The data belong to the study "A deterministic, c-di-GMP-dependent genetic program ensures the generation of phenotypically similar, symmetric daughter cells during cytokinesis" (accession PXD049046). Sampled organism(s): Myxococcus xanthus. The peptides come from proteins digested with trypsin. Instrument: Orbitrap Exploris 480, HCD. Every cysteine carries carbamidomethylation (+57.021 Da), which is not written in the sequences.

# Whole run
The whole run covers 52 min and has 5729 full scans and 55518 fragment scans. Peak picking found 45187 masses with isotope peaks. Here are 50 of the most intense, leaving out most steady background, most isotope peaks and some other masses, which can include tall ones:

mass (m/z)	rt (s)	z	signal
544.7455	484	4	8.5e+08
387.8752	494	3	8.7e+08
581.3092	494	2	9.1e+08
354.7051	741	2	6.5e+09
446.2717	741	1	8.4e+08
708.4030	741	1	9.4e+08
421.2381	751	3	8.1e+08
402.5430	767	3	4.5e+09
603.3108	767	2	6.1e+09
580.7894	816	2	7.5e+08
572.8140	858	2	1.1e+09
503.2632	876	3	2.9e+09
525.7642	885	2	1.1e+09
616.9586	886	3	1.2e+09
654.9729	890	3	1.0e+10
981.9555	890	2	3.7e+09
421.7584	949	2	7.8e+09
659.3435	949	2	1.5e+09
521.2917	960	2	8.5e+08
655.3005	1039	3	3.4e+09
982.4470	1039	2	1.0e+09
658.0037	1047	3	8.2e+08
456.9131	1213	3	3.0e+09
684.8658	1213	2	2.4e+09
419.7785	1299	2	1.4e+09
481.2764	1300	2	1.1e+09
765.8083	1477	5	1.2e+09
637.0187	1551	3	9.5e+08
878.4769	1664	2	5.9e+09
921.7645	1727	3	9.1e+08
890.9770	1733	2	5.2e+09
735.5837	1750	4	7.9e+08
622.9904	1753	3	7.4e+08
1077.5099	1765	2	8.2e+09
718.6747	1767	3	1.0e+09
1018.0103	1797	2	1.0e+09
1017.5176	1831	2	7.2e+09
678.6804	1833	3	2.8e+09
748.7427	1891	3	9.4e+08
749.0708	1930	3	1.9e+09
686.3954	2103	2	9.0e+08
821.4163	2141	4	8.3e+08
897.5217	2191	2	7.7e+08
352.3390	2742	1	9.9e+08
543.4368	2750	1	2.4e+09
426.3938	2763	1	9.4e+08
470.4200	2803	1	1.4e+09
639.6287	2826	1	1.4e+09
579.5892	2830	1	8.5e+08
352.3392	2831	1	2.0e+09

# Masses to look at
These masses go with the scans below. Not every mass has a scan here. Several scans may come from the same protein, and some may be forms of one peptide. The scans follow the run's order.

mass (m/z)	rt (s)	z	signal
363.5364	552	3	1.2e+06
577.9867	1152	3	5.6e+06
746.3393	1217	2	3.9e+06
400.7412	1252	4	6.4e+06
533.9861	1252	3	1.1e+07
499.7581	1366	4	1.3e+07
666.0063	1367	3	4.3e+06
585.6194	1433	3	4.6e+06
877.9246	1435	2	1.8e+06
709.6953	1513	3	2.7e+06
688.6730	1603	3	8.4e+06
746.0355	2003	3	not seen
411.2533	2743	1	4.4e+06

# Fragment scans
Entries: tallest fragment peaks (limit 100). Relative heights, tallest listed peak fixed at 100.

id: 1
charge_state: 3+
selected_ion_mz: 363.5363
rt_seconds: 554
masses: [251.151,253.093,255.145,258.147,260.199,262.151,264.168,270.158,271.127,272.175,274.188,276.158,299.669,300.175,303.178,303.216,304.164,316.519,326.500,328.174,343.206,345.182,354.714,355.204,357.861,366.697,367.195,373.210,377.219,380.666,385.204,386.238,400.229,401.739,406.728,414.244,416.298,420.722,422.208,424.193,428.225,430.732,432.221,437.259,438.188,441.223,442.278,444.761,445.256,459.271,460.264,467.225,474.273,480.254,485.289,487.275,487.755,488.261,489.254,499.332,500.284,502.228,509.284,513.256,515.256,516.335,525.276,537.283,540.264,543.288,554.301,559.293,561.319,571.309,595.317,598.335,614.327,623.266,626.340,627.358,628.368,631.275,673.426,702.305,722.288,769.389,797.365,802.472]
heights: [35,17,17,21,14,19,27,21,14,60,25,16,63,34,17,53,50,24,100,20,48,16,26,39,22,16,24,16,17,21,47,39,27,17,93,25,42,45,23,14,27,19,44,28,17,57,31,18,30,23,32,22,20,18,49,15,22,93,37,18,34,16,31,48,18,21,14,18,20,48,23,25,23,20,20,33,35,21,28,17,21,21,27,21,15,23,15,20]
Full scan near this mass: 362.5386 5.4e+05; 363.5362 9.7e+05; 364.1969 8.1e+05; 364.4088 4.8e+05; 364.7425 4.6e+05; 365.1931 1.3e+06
Best candidate: unknown

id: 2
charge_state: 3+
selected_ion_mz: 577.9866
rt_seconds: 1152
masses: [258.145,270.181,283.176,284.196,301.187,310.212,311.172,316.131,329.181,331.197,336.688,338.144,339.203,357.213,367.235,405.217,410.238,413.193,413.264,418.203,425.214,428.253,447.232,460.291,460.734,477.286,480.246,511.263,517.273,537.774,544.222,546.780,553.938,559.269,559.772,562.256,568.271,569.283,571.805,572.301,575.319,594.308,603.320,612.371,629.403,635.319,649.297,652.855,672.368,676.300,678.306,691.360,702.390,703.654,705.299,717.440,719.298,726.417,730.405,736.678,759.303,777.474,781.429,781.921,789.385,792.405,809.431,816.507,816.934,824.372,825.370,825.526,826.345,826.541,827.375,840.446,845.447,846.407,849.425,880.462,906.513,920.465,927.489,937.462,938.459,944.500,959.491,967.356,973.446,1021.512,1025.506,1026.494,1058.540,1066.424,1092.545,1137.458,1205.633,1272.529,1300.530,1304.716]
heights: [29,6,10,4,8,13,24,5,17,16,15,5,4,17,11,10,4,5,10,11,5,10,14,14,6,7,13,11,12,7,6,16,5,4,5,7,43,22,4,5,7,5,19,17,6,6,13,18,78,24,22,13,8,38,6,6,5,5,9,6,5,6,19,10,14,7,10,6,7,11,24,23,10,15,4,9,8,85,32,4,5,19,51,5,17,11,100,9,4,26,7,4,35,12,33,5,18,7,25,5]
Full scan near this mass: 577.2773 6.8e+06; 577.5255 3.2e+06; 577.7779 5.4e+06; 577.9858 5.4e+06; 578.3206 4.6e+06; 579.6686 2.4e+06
Best candidate: VASAVVIATAGTGAEMKR
Estimated confidence: 99%
Close rivals: nothing close
From: Lipoprotein (MXAN_2710, Q1D8U6)
Marked peaks: 258.145 = b3, 270.181 = internal AVV, 284.196 = internal VIA, 301.187 = a4, 311.172 = b4-H2O, 329.181 = b4, 357.213 = internal SAVV, 410.238 = b5-H2O, 425.214 = y8²⁺, 428.253 = b5, 460.734 = y9²⁺, 511.263 = y10²⁺, 537.774 = y11-H2O²⁺, 546.780 = y11²⁺, 572.301 = parent-NH3³⁺, 594.308 = y12-H2O²⁺, 603.320 = y12²⁺, 652.855 = y13²⁺, 691.360 = y6, 702.390 = y14²⁺, 781.429 = y16²⁺, 792.405 = y7, 816.934 = y17²⁺, 849.425 = y8, 920.465 = y9, 1021.512 = y10, 1092.545 = y11, 1205.633 = y12, 1304.716 = y13
Likely co-fragmented peptide: QSLFCVNER (2+), giving 418.203 = y3, 517.273 = y4, 824.372 = y6, 937.462 = y7

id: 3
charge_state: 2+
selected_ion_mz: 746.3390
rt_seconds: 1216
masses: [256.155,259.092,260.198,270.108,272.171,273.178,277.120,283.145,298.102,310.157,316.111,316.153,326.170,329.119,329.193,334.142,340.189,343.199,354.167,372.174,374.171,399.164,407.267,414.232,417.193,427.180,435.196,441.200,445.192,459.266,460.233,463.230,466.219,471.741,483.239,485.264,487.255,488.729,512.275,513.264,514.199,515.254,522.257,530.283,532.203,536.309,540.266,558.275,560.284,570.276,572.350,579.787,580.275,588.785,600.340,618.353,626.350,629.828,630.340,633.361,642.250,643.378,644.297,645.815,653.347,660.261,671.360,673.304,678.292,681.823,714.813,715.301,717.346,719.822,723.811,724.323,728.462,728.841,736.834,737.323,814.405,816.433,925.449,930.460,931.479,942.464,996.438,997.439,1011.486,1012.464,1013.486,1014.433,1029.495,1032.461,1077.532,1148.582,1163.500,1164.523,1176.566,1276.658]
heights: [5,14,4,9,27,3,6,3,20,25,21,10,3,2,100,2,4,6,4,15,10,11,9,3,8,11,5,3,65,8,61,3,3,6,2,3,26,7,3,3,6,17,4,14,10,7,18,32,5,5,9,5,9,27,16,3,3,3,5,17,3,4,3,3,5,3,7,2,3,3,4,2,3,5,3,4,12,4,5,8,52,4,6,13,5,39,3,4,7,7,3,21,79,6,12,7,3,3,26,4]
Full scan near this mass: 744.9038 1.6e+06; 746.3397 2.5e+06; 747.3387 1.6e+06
Best candidate: EGEFSQK[+226.0776]MGPR
Estimated confidence: 90%
Close rivals: nothing close
From: AAA+ ATPase domain-containing protein (MXAN_4873, Q1D2U3)
Marked peaks: 272.171 = y2, 277.120 = internal EF, 298.102 = b3-H2O, 316.111 = b3, 329.193 = y3, 334.142 = internal GEF, 460.233 = y4, 471.741 = y6²⁺, 483.239 = internal QK[+226.0776], 515.254 = y7²⁺, 532.203 = b5-H2O, 579.787 = y8-H2O²⁺, 580.275 = y8-NH3²⁺, 588.785 = y8²⁺, 644.297 = y9-H2O²⁺, 660.261 = b6-H2O, 673.304 = y10-NH3²⁺, 681.823 = y10²⁺, 814.405 = y5, 942.464 = y6, 1011.486 = y7-H2O, 1012.464 = y7-NH3, 1014.433 = b7-H2O, 1029.495 = y7, 1176.566 = y8

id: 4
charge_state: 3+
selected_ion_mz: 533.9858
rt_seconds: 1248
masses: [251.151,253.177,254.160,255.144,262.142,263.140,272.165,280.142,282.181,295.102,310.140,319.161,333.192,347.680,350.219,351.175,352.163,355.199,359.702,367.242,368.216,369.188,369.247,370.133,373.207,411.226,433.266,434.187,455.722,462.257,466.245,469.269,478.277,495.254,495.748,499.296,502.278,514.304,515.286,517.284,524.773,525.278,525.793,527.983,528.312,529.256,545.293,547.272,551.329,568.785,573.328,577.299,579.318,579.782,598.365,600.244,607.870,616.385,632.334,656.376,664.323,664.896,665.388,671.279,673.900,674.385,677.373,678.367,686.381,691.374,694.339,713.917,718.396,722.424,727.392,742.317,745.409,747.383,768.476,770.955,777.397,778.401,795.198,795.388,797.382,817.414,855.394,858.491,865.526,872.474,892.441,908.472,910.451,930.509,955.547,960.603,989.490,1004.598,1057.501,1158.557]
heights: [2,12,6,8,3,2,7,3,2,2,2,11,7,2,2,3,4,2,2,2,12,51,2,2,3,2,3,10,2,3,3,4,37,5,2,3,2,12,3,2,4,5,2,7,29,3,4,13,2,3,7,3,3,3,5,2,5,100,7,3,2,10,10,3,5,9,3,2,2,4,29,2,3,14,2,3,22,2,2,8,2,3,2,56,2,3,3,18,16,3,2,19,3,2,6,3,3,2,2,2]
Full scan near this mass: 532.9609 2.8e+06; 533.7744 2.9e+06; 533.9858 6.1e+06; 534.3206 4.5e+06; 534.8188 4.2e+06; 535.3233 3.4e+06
Best candidate: RPDPIRPGIVLNPR
Estimated confidence: 99%
Close rivals: nothing close
From: Lipoprotein (MXAN_2710, Q1D8U6)
Marked peaks: 254.160 = b2, 255.144 = y2-NH3, 310.140 = internal PDP, 351.175 = b3-H2O, 352.163 = b3-NH3, 359.702 = b6-NH3²⁺, 367.242 = internal PIR, 368.216 = b6²⁺, 369.188 = b3, 433.266 = y8²⁺, 466.245 = b4, 499.296 = y4, 527.983 = parent-H2O³⁺, 528.312 = parent-NH3³⁺, 551.329 = b10²⁺, 579.318 = b5, 598.365 = y5, 607.870 = b11²⁺, 616.385 = y11²⁺, 656.376 = b12-NH3²⁺, 664.896 = b12²⁺, 665.388 = y12-NH3²⁺, 673.900 = y12²⁺, 713.917 = y13-NH3²⁺, 718.396 = b6-NH3, 722.424 = y13²⁺, 768.476 = y7, 865.526 = y8, 872.474 = b8-NH3, 1004.598 = y9-NH3
Likely co-fragmented peptide: SAITFIDGDK (2+), giving 319.161 = y3, 373.207 = b4, 434.187 = y4, 547.272 = y5, 694.339 = y6, 795.388 = y7, 908.472 = y8

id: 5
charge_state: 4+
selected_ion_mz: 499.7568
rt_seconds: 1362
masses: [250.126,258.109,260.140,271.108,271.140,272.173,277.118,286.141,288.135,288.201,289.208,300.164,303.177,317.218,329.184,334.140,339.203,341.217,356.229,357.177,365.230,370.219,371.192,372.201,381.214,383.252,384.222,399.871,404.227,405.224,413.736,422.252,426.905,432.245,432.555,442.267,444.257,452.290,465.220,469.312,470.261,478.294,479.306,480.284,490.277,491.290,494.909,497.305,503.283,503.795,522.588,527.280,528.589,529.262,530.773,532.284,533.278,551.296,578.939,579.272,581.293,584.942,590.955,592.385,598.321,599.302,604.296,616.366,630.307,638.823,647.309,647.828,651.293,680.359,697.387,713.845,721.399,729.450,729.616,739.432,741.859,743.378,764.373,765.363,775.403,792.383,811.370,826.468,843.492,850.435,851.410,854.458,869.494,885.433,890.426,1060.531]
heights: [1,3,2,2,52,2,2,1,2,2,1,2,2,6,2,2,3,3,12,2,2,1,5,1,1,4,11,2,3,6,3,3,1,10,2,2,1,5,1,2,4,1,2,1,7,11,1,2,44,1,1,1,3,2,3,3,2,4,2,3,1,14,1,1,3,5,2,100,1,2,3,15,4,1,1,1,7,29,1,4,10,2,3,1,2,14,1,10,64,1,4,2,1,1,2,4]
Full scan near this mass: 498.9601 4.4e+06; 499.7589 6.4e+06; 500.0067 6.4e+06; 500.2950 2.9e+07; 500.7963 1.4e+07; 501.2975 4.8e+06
Best candidate: ILWTGMPHGLDKDQTQR
Estimated confidence: 90%
Close rivals: nothing close
From: Lipoprotein (MXAN_2710, Q1D8U6)
Marked peaks: 303.177 = y2, 399.871 = y10³⁺, 404.227 = y3, 494.909 = y13³⁺, 528.589 = y14³⁺, 530.773 = y9²⁺, 532.284 = y4, 599.302 = y10²⁺, 638.823 = y11-H2O²⁺, 647.309 = y5, 647.828 = y11²⁺, 741.859 = y13²⁺, 775.403 = y6, 792.383 = y14²⁺, 890.426 = y7, 1060.531 = y9
Likely co-fragmented peptide: GVNILADAVK (2+), giving 271.140 = b3, 317.218 = y3, 384.222 = b4, 432.245 = y4, 497.305 = b5, 503.283 = y5, 616.366 = y6, 729.450 = y7, 843.492 = y8

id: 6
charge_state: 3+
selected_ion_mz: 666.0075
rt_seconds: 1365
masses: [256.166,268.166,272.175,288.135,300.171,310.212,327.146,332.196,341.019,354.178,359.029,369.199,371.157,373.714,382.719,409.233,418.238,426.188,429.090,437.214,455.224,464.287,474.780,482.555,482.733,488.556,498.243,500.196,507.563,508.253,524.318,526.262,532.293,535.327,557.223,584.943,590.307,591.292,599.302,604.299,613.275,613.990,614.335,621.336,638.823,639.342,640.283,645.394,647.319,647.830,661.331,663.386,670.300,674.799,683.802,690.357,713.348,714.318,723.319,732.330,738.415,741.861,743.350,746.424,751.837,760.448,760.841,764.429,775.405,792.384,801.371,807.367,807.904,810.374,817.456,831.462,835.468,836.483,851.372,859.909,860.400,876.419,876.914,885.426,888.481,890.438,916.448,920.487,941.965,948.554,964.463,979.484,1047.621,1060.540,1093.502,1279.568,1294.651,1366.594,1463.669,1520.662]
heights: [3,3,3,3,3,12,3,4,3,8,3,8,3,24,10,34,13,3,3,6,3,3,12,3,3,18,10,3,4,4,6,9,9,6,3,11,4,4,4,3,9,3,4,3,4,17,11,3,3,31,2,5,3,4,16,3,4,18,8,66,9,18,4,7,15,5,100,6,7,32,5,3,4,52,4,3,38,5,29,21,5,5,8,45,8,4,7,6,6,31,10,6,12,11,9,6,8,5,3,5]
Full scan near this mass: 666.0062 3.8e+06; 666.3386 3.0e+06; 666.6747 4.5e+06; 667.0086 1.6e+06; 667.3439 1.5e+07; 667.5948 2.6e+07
The same neutral mass as scan 5, at another charge and at about the same time. The peaks in common include that scan's y6, y7, y9, y10²⁺, y11²⁺, y13²⁺ and y14²⁺.
Best candidate: ILWTGMPHGLDKDQTQR
Estimated confidence: 99%
Close rivals: nothing close
From: Lipoprotein (MXAN_2710, Q1D8U6)
Marked peaks: 599.302 = y10²⁺, 638.823 = y11-H2O²⁺, 647.830 = y11²⁺, 713.348 = y12²⁺, 741.861 = y13²⁺, 775.405 = y6, 792.384 = y14²⁺, 876.419 = y15-H2O²⁺, 876.914 = y15-NH3²⁺, 885.426 = y15²⁺, 890.438 = y7, 941.965 = y16²⁺, 1060.540 = y9, 1294.651 = y11

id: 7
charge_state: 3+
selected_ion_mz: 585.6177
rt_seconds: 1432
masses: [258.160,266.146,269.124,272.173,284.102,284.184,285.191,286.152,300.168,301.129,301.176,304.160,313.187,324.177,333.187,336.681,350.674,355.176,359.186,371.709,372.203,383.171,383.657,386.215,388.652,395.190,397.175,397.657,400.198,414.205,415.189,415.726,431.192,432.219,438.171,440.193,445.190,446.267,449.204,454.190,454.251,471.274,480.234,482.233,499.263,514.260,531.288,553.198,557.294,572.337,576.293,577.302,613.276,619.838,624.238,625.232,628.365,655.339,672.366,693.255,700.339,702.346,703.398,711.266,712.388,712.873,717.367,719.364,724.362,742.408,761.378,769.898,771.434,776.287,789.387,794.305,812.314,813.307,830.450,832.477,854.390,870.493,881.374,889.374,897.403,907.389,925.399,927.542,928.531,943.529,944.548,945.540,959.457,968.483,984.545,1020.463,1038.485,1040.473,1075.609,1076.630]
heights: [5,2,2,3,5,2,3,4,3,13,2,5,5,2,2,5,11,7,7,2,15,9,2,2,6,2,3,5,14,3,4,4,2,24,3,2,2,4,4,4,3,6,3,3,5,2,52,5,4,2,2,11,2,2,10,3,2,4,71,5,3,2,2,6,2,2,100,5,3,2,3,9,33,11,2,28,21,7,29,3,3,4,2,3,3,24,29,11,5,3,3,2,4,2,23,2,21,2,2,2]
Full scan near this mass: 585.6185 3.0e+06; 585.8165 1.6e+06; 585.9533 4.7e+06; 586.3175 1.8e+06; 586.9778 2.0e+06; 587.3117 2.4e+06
Best candidate: N[+0.9840]GQHDASTLIWVQER
Estimated confidence: 99%
Close rivals: nothing close
From: Lipoprotein (MXAN_2710, Q1D8U6)
Marked peaks: 266.146 = y4²⁺, 272.173 = internal IW-CO, 286.152 = y2-H2O, 300.168 = internal IW, 304.160 = y2, 350.674 = y5-NH3²⁺, 359.186 = y5²⁺, 397.657 = b8-H2O²⁺, 414.205 = y3-H2O, 415.189 = y3-NH3, 415.726 = y6²⁺, 432.219 = y3, 438.171 = b4, 514.260 = y4-NH3, 531.288 = y4, 553.198 = b5, 624.238 = b6, 693.255 = b7-H2O, 700.339 = y5-NH3, 711.266 = b7, 717.367 = y5, 719.364 = y12-NH3²⁺, 794.305 = b8-H2O, 812.314 = b8, 830.450 = y6, 897.403 = a9, 907.389 = b9-H2O, 925.399 = b9, 943.529 = y7, 1020.463 = b10-H2O, 1038.485 = b10

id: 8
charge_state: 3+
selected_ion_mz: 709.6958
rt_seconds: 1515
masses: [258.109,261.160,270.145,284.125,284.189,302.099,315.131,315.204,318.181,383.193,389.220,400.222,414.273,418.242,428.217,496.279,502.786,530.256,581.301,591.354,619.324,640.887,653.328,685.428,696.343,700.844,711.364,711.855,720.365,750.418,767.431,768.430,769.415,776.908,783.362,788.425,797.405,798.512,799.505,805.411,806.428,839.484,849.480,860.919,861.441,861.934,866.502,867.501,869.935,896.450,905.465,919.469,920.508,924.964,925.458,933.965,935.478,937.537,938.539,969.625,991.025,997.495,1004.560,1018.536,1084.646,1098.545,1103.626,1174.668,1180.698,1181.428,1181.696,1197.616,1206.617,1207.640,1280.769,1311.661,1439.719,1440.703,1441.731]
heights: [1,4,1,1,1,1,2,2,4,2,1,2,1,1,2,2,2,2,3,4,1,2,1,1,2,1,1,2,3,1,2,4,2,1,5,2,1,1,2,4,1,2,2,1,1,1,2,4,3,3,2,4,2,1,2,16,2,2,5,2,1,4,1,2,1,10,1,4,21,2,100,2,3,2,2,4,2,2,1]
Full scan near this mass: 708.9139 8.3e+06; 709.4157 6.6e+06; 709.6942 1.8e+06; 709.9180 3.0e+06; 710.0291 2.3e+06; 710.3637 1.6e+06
Best candidate: FIGAEGIQNVTTLSDYKDR
Estimated confidence: 99%
Close rivals: nothing close
From: Lipid hydroperoxide peroxidase (BHS09_32640, A0AAE6KVB8)
Marked peaks: 258.109 = internal GAE, 261.160 = b2, 315.131 = internal GAEG, 318.181 = b3, 389.220 = b4, 418.242 = y3, 428.217 = internal EGIQ, 581.301 = y4, 696.343 = y5, 711.364 = y12-H2O²⁺, 711.855 = y12-NH3²⁺, 720.365 = y12²⁺, 776.908 = y13²⁺, 783.362 = y6, 805.411 = y14²⁺, 860.919 = y15-H2O²⁺, 869.935 = y15²⁺, 896.450 = y7, 905.465 = y16²⁺, 919.469 = b17²⁺, 924.964 = y17-H2O²⁺, 925.458 = y17-NH3²⁺, 933.965 = y17²⁺, 997.495 = y8, 1098.545 = y9, 1197.616 = y10, 1311.661 = y11, 1439.719 = y12

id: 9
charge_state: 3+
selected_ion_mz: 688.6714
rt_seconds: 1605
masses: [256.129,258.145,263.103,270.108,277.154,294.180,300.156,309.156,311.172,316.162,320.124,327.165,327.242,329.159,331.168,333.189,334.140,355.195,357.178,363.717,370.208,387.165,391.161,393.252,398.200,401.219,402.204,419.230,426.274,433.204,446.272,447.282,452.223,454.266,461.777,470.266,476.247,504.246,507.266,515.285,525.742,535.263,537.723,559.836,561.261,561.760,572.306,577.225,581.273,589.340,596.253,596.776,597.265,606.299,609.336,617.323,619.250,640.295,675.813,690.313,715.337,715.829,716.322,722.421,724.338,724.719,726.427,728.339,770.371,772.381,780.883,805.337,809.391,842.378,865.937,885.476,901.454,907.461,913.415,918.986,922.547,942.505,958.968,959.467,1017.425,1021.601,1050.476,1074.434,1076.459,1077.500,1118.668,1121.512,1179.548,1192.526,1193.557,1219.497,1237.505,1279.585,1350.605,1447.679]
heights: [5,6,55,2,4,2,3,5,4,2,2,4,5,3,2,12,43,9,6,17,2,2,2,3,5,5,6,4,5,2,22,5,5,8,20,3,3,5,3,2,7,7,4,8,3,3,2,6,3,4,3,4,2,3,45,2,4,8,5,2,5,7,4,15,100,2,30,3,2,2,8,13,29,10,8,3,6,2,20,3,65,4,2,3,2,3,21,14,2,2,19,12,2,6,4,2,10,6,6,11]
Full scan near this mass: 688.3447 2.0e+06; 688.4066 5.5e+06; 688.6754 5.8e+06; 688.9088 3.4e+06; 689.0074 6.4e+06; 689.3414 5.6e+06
Best candidate: FDALGLPASAAHANFENYR
Estimated confidence: 99%
Close rivals: nothing close
From: AAA+ ATPase domain-containing protein (MXAN_4873, Q1D2U3)
Marked peaks: 256.129 = internal PAS, 263.103 = b2, 300.156 = internal DAL, 327.165 = internal PASA, 334.140 = b3, 357.178 = internal DALG, 391.161 = internal NFE, 452.223 = y3, 504.246 = b5, 525.742 = y8²⁺, 535.263 = internal PASAAH, 561.261 = y9²⁺, 561.760 = y9²⁺+i, 581.273 = y4, 596.776 = y10²⁺, 617.323 = b6, 640.295 = y11²⁺, 675.813 = y12²⁺, 715.337 = y13-H2O²⁺, 715.829 = y13-NH3²⁺, 724.338 = y13²⁺, 728.339 = y5, 780.883 = y14²⁺, 809.391 = y15²⁺, 842.378 = y6, 865.937 = y16²⁺, 901.454 = y17²⁺, 913.415 = y7, 958.968 = y18²⁺, 959.467 = y18²⁺+i, 1050.476 = y8, 1121.512 = y9, 1279.585 = y11, 1350.605 = y12, 1447.679 = y13
Likely co-fragmented peptide: TGVPVPVPALGVNR (2+), giving 258.145 = b3, 355.195 = b4, 454.266 = b5, 726.427 = y7, 922.547 = y9, 1118.668 = y11

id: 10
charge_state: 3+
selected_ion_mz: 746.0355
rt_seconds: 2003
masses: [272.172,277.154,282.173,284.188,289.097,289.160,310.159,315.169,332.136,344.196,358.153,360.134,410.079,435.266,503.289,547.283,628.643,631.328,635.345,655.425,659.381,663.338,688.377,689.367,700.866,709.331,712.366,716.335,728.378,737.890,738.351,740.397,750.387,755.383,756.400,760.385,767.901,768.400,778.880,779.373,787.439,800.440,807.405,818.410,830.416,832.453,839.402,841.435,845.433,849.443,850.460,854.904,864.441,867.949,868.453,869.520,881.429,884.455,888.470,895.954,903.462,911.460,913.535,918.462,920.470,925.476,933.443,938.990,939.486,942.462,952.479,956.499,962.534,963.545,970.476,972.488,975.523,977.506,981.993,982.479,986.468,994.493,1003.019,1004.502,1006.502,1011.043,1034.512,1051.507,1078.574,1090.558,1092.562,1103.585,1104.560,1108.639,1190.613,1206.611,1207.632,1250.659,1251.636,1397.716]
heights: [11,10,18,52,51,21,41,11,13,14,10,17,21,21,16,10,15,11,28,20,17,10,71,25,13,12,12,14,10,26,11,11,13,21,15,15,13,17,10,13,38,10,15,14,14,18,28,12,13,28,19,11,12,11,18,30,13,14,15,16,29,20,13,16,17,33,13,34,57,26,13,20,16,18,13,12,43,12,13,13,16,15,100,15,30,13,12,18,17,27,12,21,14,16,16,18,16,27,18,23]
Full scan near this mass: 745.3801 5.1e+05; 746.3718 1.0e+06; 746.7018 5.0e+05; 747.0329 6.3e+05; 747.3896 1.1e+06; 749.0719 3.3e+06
Best candidate: ACGAAAVTHFFQSTVGQTLNR
Estimated confidence: 99%
Close rivals: nothing close
From: TIGR02265 family protein (MXAN_5830, Q1D056)
Marked peaks: 289.097 = b3, 289.160 = y2, 332.136 = a4, 360.134 = b4, 503.289 = y4, 688.377 = y6, 716.335 = b14-H2O²⁺, 767.901 = y13²⁺, 768.400 = y13²⁺+i, 787.439 = y7, 818.410 = y14²⁺, 867.949 = y15²⁺, 868.453 = y15²⁺+i, 903.462 = y16²⁺, 938.990 = y17²⁺, 939.486 = y17²⁺+i, 975.523 = y9, 986.468 = b10, 994.493 = y19-NH3²⁺, 1003.019 = y19²⁺, 1103.585 = y10, 1250.659 = y11, 1397.716 = y12

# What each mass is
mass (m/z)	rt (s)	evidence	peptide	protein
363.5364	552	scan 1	unknown	-
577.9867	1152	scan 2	VASAVVIATAGTGAEMKR	Lipoprotein (Q1D8U6)
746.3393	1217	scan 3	EGEFSQK[+226.0776]MGPR	AAA+ ATPase domain-containing protein (Q1D2U3)
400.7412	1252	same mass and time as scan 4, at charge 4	RPDPIRPGIVLNPR	Lipoprotein (Q1D8U6)
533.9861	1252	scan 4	RPDPIRPGIVLNPR	Lipoprotein (Q1D8U6)
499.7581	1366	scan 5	ILWTGMPHGLDKDQTQR	Lipoprotein (Q1D8U6)
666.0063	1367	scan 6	ILWTGMPHGLDKDQTQR	Lipoprotein (Q1D8U6)
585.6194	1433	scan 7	N[+0.9840]GQHDASTLIWVQER	Lipoprotein (Q1D8U6)
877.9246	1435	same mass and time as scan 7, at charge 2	N[+0.9840]GQHDASTLIWVQER	Lipoprotein (Q1D8U6)
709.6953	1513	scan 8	FIGAEGIQNVTTLSDYKDR	Lipid hydroperoxide peroxidase (A0AAE6KVB8)
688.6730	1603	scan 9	FDALGLPASAAHANFENYR	AAA+ ATPase domain-containing protein (Q1D2U3)
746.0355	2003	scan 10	ACGAAAVTHFFQSTVGQTLNR	TIGR02265 family protein (Q1D056)
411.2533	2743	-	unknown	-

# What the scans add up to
- Scans 2, 4, 5, 6 and 7: 4 peptides of Lipoprotein (MXAN_2710, Q1D8U6). These scans cover residues 119-136, 296-309 and 375-406 of its 531 residues.
- Scans 3 and 9: 2 peptides of AAA+ ATPase domain-containing protein (MXAN_4873, Q1D2U3). These scans cover residues 57-67 and 87-105 of its 320 residues.